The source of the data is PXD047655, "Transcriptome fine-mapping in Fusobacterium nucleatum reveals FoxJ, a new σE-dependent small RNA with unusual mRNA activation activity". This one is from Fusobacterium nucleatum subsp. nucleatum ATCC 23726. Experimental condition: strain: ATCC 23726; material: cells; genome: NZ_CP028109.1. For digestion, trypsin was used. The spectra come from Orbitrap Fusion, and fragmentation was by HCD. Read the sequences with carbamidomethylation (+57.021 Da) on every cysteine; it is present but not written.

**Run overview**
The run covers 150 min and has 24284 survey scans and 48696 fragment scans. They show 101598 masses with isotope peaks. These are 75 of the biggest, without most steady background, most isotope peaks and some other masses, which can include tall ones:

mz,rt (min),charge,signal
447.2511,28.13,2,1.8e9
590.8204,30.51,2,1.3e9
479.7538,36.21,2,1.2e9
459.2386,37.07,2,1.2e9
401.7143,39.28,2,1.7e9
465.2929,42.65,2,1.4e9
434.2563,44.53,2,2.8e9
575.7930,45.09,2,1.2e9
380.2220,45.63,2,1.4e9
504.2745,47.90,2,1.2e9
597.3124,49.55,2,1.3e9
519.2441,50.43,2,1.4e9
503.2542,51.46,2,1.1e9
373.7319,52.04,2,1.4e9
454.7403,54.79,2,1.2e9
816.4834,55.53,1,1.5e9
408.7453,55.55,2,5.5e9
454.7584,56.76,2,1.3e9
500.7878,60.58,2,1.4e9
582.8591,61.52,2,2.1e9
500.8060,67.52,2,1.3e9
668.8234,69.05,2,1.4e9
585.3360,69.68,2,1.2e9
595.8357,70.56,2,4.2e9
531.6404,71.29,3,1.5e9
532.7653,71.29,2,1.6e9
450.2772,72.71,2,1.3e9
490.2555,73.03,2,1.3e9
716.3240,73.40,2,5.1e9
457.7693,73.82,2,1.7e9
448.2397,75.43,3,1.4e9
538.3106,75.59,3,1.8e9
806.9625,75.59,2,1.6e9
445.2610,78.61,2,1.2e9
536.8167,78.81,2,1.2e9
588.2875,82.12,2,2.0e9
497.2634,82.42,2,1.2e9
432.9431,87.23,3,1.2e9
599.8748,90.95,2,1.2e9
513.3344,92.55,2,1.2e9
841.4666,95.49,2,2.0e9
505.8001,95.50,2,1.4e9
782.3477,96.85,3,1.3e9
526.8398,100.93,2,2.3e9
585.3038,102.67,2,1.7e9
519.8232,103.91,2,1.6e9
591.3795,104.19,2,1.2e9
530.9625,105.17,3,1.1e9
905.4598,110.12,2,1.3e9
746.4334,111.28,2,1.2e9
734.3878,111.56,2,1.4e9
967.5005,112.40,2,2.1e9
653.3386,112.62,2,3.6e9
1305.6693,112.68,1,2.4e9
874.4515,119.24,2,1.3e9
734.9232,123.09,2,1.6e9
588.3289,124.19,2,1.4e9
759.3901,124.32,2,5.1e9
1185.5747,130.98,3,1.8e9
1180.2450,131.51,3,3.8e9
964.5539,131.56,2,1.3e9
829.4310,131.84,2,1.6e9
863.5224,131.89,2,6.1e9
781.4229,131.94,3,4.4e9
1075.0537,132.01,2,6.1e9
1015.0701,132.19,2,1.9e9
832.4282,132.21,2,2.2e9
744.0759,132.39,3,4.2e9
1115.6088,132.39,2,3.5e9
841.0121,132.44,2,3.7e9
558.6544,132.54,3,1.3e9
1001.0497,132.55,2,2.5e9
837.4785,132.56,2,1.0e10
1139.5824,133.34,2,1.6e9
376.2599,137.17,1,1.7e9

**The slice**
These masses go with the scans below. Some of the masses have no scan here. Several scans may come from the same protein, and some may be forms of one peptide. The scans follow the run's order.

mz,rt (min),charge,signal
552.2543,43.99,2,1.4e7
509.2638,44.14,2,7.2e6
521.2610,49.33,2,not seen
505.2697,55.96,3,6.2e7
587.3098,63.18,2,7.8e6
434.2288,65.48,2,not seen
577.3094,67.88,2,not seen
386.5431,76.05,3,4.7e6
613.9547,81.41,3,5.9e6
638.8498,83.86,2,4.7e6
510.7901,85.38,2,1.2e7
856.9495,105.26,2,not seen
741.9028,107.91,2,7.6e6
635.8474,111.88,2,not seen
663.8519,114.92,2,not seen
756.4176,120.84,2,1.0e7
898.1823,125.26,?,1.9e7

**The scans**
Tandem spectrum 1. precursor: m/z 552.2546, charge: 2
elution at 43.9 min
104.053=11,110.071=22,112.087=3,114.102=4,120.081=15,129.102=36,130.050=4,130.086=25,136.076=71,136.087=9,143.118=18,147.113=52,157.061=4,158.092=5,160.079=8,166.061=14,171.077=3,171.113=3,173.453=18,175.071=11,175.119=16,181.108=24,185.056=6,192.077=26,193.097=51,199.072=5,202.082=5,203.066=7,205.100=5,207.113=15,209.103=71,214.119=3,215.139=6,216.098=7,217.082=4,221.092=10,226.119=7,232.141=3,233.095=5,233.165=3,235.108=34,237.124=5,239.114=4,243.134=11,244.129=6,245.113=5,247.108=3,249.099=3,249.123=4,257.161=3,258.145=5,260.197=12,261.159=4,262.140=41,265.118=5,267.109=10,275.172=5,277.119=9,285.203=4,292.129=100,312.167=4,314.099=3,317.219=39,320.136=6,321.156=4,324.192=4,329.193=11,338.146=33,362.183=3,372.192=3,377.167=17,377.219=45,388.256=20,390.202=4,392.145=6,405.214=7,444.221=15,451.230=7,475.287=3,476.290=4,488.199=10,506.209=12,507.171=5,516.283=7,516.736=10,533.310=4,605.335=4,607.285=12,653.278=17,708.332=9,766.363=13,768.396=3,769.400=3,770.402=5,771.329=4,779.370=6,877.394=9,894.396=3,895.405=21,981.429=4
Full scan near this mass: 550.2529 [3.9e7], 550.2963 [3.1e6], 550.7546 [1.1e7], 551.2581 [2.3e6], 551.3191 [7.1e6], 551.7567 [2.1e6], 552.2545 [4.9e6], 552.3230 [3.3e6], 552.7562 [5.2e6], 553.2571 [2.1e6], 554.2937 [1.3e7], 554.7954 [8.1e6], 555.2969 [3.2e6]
Peak labels: imm H 110.071; imm F 120.081; y1-H2O 129.102; y1-NH3 130.086; y1 147.113; a2 181.108; b2 209.103; b4^2+ 226.119; y2-H2O 244.129; y2-NH3 245.113; y2 262.140; b3-H2O 320.136; b3 338.146; internal ELF-H2O 372.192; y3 377.167; internal ELF 390.202; internal FED 392.145; b4 451.230; y4-H2O 488.199; y4 506.209; internal FEDD 507.171; y8^2+ 516.736; y5 653.278; y6 766.363; y7-H2O 877.394; y7 895.405
First choice: AHELFEDDK - confident, 99%

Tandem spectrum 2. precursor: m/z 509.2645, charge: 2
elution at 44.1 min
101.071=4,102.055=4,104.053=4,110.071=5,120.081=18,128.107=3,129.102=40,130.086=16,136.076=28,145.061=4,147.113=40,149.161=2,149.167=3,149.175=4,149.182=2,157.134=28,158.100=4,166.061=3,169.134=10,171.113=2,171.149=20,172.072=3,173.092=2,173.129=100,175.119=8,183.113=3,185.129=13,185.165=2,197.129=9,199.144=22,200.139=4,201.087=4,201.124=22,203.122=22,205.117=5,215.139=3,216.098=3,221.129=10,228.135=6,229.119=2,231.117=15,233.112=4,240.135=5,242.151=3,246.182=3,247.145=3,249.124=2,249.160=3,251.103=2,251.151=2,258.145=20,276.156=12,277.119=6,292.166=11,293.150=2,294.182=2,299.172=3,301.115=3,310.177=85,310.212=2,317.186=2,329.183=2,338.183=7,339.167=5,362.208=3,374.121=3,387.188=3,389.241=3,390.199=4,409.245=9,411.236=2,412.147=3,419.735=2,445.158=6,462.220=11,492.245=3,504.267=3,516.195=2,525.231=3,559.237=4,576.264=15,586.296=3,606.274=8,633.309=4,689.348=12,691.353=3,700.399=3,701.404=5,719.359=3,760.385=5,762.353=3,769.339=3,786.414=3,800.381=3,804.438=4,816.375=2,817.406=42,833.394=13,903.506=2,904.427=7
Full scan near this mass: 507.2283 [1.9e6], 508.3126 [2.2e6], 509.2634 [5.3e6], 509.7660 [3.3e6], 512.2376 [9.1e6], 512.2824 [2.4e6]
Peak labels: imm E 102.055; y1-H2O 129.102; y1-NH3 130.086; y1 147.113; a2 157.134; b2 185.129; y2-H2O 258.145; y2 276.156; b3 299.172; y3 390.199; y5 606.274; y6 719.359; y7-NH3 816.375; y7 833.394
First choice: ALNLSENEK - confident, 99%

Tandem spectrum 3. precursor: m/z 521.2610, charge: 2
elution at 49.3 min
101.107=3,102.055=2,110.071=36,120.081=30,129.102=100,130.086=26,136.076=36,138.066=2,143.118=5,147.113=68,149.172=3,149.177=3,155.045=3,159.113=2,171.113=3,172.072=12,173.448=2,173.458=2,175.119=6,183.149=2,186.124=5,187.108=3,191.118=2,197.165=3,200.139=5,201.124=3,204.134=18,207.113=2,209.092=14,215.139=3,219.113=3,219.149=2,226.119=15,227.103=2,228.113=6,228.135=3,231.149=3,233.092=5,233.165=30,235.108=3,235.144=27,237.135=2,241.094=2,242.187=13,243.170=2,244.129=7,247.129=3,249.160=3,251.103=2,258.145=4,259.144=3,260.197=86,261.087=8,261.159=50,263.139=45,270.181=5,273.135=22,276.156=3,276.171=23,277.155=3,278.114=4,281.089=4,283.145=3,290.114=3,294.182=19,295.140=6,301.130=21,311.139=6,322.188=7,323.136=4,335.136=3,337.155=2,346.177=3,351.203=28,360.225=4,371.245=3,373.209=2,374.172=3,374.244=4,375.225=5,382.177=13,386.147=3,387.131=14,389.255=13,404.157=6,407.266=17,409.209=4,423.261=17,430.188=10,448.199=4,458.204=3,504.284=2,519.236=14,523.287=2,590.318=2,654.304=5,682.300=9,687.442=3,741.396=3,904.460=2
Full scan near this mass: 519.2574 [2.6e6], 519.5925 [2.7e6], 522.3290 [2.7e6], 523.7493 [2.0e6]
Peak labels: imm K 101.107; imm H 110.071; imm F 120.081; y1-H2O 129.102; y1-NH3 130.086; imm Y 136.076; y1 147.113; y2-NH3 244.129; y2 261.159; a2 273.135; b2 301.130; y3 360.225; internal YFA 382.177; b3-H2O 430.188; b3 448.199; b4 519.236; y4 523.287; a5 654.304; b5 682.300; y6 741.396; y7 904.460
First choice: HYFAYVNK - confident, 99%

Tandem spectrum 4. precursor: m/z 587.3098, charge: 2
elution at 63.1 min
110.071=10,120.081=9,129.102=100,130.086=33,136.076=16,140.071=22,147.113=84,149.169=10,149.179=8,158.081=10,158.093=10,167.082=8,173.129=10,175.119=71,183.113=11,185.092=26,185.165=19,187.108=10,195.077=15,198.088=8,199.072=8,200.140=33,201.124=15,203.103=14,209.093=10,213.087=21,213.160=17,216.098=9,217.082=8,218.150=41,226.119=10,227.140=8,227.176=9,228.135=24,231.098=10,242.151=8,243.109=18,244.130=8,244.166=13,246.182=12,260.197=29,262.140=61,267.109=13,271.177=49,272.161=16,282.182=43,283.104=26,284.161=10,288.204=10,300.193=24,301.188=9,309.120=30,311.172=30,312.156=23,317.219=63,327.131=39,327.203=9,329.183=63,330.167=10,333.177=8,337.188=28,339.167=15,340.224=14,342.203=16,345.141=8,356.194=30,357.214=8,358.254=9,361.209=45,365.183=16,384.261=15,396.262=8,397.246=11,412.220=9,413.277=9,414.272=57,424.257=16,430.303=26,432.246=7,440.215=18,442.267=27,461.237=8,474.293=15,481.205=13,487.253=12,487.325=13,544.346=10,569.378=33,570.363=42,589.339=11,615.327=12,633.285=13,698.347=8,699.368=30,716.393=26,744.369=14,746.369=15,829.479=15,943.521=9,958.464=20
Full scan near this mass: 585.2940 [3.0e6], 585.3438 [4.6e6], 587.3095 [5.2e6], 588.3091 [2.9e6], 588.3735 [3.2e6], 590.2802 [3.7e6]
Peak labels: y1-H2O 129.102; y1-NH3 130.086; y1 147.113; a2 203.103; b2-H2O 213.087; b2 231.098; y2-H2O 244.130; y2 262.140; internal TNL-H2O 311.172; b3-H2O 327.131; internal NIV 327.203; internal TNL 329.183; b3 345.141; internal NLQ 356.194; y3 361.209; b4-H2O 440.215; y4 474.293; y6-NH3 699.368; y6 716.393; y7 829.479; y8 943.521
First choice: ETNLQNIVDK - confident, 99%

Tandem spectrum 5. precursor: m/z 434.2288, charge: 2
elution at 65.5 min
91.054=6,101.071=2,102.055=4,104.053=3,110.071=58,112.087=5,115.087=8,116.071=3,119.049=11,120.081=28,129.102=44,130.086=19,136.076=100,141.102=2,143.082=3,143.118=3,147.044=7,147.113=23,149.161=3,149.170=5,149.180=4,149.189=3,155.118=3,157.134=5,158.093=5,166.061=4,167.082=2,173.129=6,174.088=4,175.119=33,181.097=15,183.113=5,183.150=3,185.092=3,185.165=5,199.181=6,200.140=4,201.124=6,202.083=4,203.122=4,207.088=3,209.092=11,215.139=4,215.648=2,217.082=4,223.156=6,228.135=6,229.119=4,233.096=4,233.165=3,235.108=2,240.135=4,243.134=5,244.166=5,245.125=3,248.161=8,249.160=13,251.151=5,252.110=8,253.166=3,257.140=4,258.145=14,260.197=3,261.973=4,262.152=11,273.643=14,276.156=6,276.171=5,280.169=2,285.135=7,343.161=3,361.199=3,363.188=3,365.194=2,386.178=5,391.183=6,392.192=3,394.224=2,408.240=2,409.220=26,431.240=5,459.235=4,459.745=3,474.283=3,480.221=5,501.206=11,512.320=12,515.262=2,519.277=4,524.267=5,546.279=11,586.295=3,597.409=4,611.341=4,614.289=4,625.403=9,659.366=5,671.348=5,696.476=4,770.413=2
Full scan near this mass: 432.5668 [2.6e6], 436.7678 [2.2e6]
Peak labels: imm Q 101.071; imm H 110.071; imm R-NH3 112.087; imm F 120.081; y1-NH3 158.093; y1 175.119; a2 181.097; b2 209.092; y2-NH3 245.125; y2 262.152; y4^2+ 273.643; y3-NH3 392.192; y3 409.220; a4 431.240; b4 459.235; y4 546.279; y5 659.366
First choice: [Gln->pyro-Glu]-QPIHFSR - leaning, 75%

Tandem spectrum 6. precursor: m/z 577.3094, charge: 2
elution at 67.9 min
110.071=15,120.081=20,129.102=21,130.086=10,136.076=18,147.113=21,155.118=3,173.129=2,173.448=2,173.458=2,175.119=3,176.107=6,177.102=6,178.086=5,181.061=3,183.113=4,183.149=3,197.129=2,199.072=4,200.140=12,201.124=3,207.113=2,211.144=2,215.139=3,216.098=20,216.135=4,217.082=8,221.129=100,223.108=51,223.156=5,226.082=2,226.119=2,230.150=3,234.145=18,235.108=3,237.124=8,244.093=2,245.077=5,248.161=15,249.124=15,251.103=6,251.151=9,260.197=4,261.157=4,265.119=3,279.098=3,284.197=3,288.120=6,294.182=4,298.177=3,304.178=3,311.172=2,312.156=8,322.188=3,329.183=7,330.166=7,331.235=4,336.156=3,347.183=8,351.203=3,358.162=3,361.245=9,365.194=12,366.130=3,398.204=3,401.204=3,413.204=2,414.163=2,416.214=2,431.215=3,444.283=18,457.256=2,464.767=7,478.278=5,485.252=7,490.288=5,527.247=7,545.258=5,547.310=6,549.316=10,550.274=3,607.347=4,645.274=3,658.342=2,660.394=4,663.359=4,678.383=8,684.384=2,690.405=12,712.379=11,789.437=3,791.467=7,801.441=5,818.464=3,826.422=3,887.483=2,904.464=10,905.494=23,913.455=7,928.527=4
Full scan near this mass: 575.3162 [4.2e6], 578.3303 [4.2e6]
Peak labels: imm F 120.081; y1-H2O 129.102; y1-NH3 130.086; y1 147.113; a2 221.129; y2-H2O 230.150; y2 248.161; b2 249.124; internal SQI-H2O 311.172; internal ISE-H2O 312.156; internal SQI 329.183; internal ISE 330.166; b3 336.156; y3 361.245; internal SQIS 416.214; internal SEIT 431.215; y4 490.288; y6 690.405; y7-NH3 801.441; y7 818.464; y8-H2O 887.483; y8 905.494
First choice: TFSQISEITK - confident, 99%

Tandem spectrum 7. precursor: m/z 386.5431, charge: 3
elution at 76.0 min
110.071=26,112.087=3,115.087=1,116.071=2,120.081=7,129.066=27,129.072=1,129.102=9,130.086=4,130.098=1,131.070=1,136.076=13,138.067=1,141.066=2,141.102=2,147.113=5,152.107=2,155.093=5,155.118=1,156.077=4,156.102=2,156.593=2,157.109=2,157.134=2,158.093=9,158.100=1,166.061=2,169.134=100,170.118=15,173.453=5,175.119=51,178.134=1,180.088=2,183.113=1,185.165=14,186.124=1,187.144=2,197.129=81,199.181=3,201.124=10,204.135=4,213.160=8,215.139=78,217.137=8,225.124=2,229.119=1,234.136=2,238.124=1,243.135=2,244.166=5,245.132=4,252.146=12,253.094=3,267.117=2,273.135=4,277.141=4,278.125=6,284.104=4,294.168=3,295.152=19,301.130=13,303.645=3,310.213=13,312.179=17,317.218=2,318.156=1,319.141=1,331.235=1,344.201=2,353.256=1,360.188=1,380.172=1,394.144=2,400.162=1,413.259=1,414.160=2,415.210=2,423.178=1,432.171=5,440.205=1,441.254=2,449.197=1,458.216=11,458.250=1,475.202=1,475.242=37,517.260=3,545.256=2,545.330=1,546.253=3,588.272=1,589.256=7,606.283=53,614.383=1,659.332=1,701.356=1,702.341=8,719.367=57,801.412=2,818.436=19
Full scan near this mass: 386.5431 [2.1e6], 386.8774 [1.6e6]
Peak labels: imm H 110.071; imm R-NH3 112.087; imm Y 136.076; y2^2+ 156.593; y1-H2O 157.109; y1-NH3 158.093; internal PV-CO 169.134; y1 175.119; internal VL-CO 185.165; internal PV 197.129; internal VL 213.160; a2 215.139; internal LM-CO 217.137; b2-H2O 225.124; y3^2+ 238.124; b2 243.135; internal LM 245.132; internal YH-CO 273.135; y2-H2O 294.168; y2-NH3 295.152; internal YH 301.130; y4^2+ 303.645; internal IPV 310.213; y2 312.179; internal VLM 344.201; y5^2+ 360.188; internal MYH 432.171; internal PVLM 441.254; y3-NH3 458.216; y7^2+ 458.250; y3 475.242; internal LMYH 545.256; y4-H2O 588.272; y4-NH3 589.256; y4 606.283; y5-NH3 702.341; y5 719.367; y6-NH3 801.412; y6 818.436
First choice: EIPVLMYHR - tentative, 50% / EIPVIMYHR - tentative, 50%
Leucine and isoleucine cannot be told apart here.

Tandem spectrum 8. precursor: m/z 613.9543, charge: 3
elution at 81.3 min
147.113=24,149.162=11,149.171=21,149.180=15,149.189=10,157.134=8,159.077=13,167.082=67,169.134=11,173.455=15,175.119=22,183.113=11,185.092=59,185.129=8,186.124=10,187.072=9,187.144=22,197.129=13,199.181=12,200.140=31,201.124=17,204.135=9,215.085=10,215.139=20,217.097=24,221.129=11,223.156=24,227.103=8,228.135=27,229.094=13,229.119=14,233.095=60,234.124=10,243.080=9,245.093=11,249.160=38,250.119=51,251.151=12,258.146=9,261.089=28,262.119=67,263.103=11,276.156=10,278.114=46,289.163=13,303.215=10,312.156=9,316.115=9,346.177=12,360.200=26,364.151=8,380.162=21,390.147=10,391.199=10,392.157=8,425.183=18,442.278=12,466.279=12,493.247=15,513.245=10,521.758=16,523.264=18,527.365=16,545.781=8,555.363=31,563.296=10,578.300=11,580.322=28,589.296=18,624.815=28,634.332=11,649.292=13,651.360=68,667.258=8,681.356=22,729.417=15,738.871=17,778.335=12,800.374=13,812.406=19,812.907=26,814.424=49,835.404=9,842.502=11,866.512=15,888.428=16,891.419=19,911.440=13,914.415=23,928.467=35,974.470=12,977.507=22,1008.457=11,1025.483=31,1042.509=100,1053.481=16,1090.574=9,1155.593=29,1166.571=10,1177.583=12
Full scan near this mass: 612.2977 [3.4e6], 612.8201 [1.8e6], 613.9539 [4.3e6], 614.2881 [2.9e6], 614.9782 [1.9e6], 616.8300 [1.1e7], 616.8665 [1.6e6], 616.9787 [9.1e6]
Peak labels: y1 147.113; a2 233.095; b2-H2O 243.080; b2 261.089; y2 303.215; a3 380.162; b3-H2O 390.147; internal NYI 391.199; internal NNY 392.157; internal FNY 425.183; y3 466.279; y8-NH3^2+ 513.245; y8^2+ 521.758; y4-NH3 563.296; y9^2+ 578.300; y4 580.322; y5-NH3 634.332; y5 651.360; b5-H2O 667.258; y6 814.424; y7-NH3 911.440; y7 928.467; y8-NH3 1025.483; y8 1042.509; y9 1155.593
First choice: EMFNYINNYANYRK - confident, 99%

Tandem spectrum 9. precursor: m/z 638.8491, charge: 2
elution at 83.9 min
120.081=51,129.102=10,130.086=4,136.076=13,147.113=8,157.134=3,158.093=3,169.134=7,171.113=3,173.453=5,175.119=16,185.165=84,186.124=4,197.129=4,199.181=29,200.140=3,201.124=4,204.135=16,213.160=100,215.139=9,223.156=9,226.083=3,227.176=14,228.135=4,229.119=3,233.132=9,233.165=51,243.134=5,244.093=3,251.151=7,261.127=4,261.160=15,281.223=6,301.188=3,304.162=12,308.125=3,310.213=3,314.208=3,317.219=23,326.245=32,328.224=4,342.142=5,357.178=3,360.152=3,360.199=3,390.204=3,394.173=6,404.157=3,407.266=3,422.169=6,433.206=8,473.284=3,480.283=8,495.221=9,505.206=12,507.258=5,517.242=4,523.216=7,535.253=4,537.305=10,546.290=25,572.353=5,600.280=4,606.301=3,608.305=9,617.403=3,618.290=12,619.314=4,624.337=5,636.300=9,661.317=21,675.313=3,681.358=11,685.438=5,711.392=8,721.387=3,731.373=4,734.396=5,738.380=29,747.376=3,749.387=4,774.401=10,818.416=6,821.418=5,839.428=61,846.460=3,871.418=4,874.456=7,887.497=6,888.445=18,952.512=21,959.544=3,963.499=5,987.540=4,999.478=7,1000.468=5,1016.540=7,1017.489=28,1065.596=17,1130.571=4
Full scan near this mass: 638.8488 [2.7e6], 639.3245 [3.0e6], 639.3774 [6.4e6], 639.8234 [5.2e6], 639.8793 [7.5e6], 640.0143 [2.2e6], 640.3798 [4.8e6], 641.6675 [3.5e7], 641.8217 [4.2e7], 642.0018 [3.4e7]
Peak labels: imm F 120.081; y1-NH3 158.093; y1 175.119; a2 233.165; b2 261.160; y4 360.199; b3 390.204; y5 473.284; y6 572.353; y7 685.438; y9 887.497; y10 1016.540
First choice: IFESDIVIGAGR - confident, 99%
Further peaks fit a co-eluting peptide: VILITGGSGYLGK (2+, m/z 639.38): y1 147.113; y2 204.135; b2 213.160; y3 317.219; b3 326.245; y4 480.283; y5 537.305; y6 624.337; y7 681.358; y8 738.380; y9 839.428; y10 952.512; y11 1065.596

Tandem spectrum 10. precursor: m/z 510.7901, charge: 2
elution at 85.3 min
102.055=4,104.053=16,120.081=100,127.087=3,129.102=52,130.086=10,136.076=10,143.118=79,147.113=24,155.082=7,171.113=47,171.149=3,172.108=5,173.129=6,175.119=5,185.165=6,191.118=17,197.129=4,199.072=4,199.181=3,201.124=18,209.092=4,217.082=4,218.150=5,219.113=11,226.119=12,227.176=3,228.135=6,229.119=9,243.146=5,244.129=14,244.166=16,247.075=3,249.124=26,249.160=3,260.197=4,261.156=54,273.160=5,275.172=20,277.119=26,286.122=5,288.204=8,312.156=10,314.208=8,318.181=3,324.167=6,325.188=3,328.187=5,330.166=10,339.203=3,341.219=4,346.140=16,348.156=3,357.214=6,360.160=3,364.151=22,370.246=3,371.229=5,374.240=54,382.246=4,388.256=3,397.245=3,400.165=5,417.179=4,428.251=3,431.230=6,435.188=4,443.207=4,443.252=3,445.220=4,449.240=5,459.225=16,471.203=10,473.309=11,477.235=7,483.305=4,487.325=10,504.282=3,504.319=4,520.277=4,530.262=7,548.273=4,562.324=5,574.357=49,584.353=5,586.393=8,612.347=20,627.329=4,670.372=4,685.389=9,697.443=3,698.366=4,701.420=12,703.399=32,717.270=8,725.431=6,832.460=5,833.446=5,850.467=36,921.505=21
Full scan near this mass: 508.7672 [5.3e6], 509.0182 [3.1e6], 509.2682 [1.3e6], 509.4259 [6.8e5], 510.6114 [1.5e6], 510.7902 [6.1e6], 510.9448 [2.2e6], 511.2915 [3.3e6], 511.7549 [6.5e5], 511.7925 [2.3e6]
Peak labels: imm E 102.055; imm F 120.081; y1-H2O 129.102; y1-NH3 130.086; a2 143.118; y1 147.113; b2 171.113; internal SL-CO 173.129; internal AF-CO 191.118; internal ES-H2O 199.072; internal LL-CO 199.181; internal SL 201.124; internal ES 217.082; internal AF 219.113; internal LL 227.176; internal LN 228.135; y2-H2O 243.146; y2-NH3 244.129; y4^2+ 244.166; internal FE-CO 249.124; y2 261.156; internal FE 277.119; internal ESL-H2O 312.156; internal SLL 314.208; b3 318.181; internal ESL 330.166; internal LLN 341.219; internal FES-H2O 346.140; internal AFE 348.156; y3-NH3 357.214; internal FES 364.151; y3 374.240; internal SLLN 428.251; internal AFES 435.188; internal ESLL 443.252; internal FESL 477.235; y4 487.325; y5 574.357; y6-H2O 685.389; y6 703.399; y7-H2O 832.460; y7-NH3 833.446; y7 850.467; y8 921.505
First choice: VAFESLLNK - confident, 99%

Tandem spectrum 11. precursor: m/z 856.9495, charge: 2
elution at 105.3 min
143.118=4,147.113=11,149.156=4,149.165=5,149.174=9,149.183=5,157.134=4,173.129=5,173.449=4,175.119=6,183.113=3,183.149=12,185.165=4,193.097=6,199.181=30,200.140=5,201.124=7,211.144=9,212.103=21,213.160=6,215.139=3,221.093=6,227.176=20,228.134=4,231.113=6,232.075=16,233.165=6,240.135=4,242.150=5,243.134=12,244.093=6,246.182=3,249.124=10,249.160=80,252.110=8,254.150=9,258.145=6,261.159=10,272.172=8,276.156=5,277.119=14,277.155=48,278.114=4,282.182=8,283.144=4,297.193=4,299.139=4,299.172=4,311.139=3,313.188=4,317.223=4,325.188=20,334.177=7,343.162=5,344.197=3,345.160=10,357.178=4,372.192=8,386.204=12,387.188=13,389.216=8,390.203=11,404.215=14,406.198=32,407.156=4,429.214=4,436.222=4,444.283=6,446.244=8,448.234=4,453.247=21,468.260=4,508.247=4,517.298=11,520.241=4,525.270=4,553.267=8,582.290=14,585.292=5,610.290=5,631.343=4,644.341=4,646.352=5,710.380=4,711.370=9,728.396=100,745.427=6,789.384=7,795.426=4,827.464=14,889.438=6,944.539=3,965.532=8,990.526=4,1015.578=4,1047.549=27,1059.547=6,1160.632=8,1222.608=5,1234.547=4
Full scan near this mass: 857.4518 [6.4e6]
Peak labels: y1 147.113; internal GY-CO 193.097; internal NI-CO 200.140; internal PN 212.103; internal IE-CO 215.139; internal GY 221.093; internal NI 228.134; internal FI-CO 233.165; internal IQ 242.150; internal IE 243.134; internal EF-CO 249.124; a2 249.160; y2-H2O 258.145; internal FI 261.159; y2 276.156; internal EF 277.119; b2 277.155; internal PNI 325.188; internal IGY 334.177; internal IEF-H2O 372.192; y3-H2O 386.204; y3-NH3 387.188; internal IEF 390.203; y3 404.215; b3 406.198; internal PNIQ 453.247; y4 517.298; a4 525.270; b4 553.267; internal PNIQE 582.290; y5 631.343; y6-H2O 710.380; y6-NH3 711.370; y6 728.396; y7 827.464; y8 990.526; y9 1047.549; y10 1160.632
First choice: YIEFIGYVPNIQEK - confident, 99%
Further peaks fit a co-eluting peptide: ACLFYGLGADGTVGANK (2+, m/z 857.42): b2 232.075; b3 345.160; y4 389.216; y7 646.352; y10 889.438; y12 1059.547; y13 1222.608

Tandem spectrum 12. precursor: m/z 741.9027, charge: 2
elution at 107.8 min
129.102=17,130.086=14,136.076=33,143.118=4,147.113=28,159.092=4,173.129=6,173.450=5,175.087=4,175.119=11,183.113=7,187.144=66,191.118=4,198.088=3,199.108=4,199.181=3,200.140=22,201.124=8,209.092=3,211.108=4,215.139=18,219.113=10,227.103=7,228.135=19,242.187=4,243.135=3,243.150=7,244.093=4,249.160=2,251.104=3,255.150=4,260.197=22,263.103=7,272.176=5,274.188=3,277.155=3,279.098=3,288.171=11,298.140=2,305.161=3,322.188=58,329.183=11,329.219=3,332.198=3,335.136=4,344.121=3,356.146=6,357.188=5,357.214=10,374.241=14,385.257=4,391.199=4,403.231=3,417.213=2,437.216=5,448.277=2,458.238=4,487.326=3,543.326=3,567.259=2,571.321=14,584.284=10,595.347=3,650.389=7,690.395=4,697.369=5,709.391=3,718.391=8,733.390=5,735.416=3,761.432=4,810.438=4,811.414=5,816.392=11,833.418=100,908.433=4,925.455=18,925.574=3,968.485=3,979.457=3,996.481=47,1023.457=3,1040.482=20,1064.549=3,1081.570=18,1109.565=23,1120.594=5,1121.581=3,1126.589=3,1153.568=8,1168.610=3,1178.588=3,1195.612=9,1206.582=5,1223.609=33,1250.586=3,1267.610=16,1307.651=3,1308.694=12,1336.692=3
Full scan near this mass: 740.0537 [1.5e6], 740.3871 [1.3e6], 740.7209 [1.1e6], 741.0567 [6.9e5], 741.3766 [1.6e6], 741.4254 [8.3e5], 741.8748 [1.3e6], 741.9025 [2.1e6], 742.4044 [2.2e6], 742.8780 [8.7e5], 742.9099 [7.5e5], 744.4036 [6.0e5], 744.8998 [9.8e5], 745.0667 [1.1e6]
Peak labels: y1-H2O 129.102; y1-NH3 130.086; imm Y 136.076; y1 147.113; internal LN-CO 200.140; internal LN 228.135; y2-H2O 242.187; internal YL-CO 249.160; internal DY-CO 251.104; y2 260.197; internal FD 263.103; internal YL 277.155; internal DY 279.098; b3 357.188; y3-NH3 357.214; y3 374.241; internal YLN 391.199; b7^2+ 417.213; b4 458.238; y4 487.326; a5 543.326; b5 571.321; y5 650.389; a6 690.395; b6 718.391; p-NH3^2+ 733.390; b7-NH3 816.392; b7 833.418; a8 968.485; b8-NH3 979.457; b8 996.481; a9 1081.570; b9 1109.565; a10 1195.612; b10-NH3 1206.582; b10 1223.609; y11-H2O 1308.694; b11 1336.692
First choice: RAETLFDYLNLK - confident, 99%
Further peaks fit a co-eluting peptide: TINLDNNIFDFR (2+, m/z 741.38): y1 175.119; b2 215.139; y2 322.188; b3 329.183; y3 437.216; y4 584.284; y5 697.369; y6 811.414; y7 925.455; y8 1040.482; y9 1153.568; y10 1267.610

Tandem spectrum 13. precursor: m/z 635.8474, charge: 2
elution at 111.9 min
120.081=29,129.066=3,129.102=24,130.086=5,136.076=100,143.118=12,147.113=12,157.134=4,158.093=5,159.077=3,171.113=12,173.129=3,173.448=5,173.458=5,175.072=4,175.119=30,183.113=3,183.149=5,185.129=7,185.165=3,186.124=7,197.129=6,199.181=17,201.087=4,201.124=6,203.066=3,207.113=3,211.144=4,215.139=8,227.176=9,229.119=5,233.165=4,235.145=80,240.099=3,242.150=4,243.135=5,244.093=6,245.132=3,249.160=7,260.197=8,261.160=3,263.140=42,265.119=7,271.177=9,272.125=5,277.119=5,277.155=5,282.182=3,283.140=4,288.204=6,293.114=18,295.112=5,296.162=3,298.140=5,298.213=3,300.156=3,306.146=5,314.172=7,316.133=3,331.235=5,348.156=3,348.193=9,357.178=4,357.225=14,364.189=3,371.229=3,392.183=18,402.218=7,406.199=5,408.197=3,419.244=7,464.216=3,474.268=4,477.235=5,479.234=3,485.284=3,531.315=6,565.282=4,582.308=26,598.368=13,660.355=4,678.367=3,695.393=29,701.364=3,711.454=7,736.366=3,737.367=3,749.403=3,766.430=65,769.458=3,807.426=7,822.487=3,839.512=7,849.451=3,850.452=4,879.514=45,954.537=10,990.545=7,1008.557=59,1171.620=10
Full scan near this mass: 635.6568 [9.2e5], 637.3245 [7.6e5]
Peak labels: imm Y 136.076; internal IA-CO 157.134; y1-NH3 158.093; y1 175.119; internal IA 185.129; internal EI-CO 215.139; a2 235.145; internal EI 243.135; b2-H2O 245.132; internal LY-CO 249.160; b2 263.140; internal YE-CO 265.119; y2-NH3 271.177; internal LY 277.155; y2 288.204; internal YE 293.114; internal YM 295.112; internal EIA-H2O 296.162; internal IAL 298.213; internal EIA 314.172; internal ALY 348.193; a3 364.189; b3 392.183; y3-NH3 402.218; internal YEI 406.199; internal LYM 408.197; y3 419.244; internal YEIA 477.235; internal ALYM 479.234; y4-NH3 565.282; y4 582.308; y5-NH3 678.367; y5 695.393; y6-NH3 749.403; y6 766.430; y7 879.514; y8-H2O 990.545; y8 1008.557; y9 1171.620
First choice: VYEIALYMLR - confident, 99%

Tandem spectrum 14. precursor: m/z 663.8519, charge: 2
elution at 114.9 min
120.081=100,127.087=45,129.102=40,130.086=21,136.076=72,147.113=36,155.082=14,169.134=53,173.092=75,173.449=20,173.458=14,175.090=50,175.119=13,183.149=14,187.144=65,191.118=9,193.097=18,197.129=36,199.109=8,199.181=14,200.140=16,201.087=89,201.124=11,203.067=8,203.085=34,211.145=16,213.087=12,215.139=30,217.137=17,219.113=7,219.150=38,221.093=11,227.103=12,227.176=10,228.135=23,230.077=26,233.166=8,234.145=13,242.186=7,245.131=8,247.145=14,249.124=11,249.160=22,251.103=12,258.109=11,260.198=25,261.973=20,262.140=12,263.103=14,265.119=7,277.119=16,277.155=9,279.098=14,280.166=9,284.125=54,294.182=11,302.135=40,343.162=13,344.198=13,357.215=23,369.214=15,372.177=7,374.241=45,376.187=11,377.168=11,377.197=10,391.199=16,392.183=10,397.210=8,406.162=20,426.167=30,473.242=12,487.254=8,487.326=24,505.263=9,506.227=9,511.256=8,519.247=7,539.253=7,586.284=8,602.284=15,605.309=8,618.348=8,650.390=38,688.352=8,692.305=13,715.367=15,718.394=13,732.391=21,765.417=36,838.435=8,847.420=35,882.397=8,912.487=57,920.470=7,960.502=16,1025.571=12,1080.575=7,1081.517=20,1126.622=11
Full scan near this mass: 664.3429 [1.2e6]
Relative to scan 12, the neutral mass is about 156.10 Da lighter. The peaks in common include scan 12's y1, y2, y3, y4 and y5. Shifted by that mass: that scan's b3 to 201.087 (b2 here), b4 to 302.135 (b3 here).
Peak labels: imm F 120.081; y1-H2O 129.102; y1-NH3 130.086; imm Y 136.076; y1 147.113; a2 173.092; b2 201.087; y2-H2O 242.186; y2 260.198; b3-H2O 284.125; b3 302.135; y3-NH3 357.215; y3 374.241; internal LFD 376.187; internal YLN 391.199; internal DYL 392.183; b4-H2O 397.210; internal FDY 426.167; y4 487.326; internal DYLN 506.227; internal LFDY 539.253; y5 650.390; y6 765.417; y7 912.487; y8 1025.571; y9 1126.622
First choice: AETLFDYLNLK - confident, 99%

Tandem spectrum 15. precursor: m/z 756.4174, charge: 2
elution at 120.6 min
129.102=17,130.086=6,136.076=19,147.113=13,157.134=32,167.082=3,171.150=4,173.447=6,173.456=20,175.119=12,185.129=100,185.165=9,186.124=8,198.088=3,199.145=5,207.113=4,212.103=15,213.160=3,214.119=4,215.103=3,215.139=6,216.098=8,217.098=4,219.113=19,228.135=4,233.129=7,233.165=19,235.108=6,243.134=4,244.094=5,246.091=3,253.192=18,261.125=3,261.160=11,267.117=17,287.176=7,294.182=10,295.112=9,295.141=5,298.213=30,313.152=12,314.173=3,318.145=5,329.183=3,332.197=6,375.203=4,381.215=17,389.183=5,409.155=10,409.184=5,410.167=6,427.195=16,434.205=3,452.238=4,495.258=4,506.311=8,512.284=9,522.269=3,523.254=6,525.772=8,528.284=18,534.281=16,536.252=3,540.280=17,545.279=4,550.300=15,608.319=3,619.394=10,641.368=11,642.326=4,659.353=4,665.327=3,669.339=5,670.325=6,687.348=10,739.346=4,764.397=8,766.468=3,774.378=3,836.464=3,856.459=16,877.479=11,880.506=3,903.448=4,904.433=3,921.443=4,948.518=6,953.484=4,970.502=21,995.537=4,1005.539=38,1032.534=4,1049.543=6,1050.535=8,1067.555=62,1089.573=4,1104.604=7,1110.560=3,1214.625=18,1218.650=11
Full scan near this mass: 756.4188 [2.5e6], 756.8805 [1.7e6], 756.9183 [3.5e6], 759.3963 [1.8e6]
Peak labels: y1-H2O 129.102; y1-NH3 130.086; y1 147.113; a2 157.134; b2 185.129; internal NT-H2O 198.088; internal FS-CO 207.113; internal PN 212.103; internal NT 216.098; internal FS-H2O 217.098; internal NL 228.135; internal IF-CO 233.165; internal FS 235.108; internal IF 261.160; y2 294.182; internal PNT-H2O 295.141; b3 298.213; internal PNT 313.152; internal TNL 329.183; internal AIF 332.197; internal NLF 375.203; y3 381.215; internal PNTN 427.195; y9-NH3^2+ 525.772; y4 528.284; y9^2+ 534.281; internal PNTNL 540.280; y5 641.368; internal PNTNLF 687.348; y7 856.459; y8-NH3 953.484; y8 970.502; y9-H2O 1049.543; y9-NH3 1050.535; y9 1067.555; y10 1214.625; b11 1218.650
First choice: IAIFPNTNLFSFK - confident, 99%

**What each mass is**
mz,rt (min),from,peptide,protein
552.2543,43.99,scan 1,AHELFEDDK,Sigma-70 region 2 (D5RBS3)
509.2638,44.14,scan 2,ALNLSENEK,Polysaccharide deacetylase (D5RBV6)
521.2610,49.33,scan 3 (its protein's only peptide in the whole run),HYFAYVNK,PD-(D/E)XK endonuclease-like domain-containing protein (D5RCE6) (rests on one peptide)
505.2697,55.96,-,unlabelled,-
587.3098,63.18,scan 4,ETNLQNIVDK,Polysaccharide deacetylase (D5RBV6)
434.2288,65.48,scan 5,[Gln->pyro-Glu]-QPIHFSR (uncertain),"Polysaccharide deacetylase (D5RBV6), if the peptide is right"
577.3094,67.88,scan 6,TFSQISEITK,Sigma-70 region 2 (D5RBS3)
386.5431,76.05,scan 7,EIPVLMYHR (I or L uncertain),a variant or close relative of Polysaccharide deacetylase (D5RBV6)
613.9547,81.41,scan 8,EMFNYINNYANYRK,Sigma-70 region 2 (D5RBS3)
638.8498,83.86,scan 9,IFESDIVIGAGR,Polysaccharide deacetylase (D5RBV6)
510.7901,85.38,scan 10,VAFESLLNK,Polysaccharide deacetylase (D5RBV6)
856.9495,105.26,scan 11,YIEFIGYVPNIQEK,Polysaccharide deacetylase (D5RBV6)
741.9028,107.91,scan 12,RAETLFDYLNLK,Sigma-70 region 2 (D5RBS3)
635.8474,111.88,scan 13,VYEIALYMLR,Sigma-70 region 2 (D5RBS3)
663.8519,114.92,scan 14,AETLFDYLNLK,Sigma-70 region 2 (D5RBS3)
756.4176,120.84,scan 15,IAIFPNTNLFSFK,Polysaccharide deacetylase (D5RBV6)
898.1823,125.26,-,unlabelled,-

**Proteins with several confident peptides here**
- Scans 1, 6, 8, 12, 13 and 14: 6 peptides of Sigma-70 region 2 (HMPREF0397_0658, D5RBS3). These scans cover residues 91-100, 119-127, 140-153, 204-215 and 239-248 of its 274 residues.
- Scans 2, 4, 7, 9, 10, 11 and 15: 7 peptides of Polysaccharide deacetylase (HMPREF0397_0691, D5RBV6) or of its close relatives. Scan 5 may belong here too.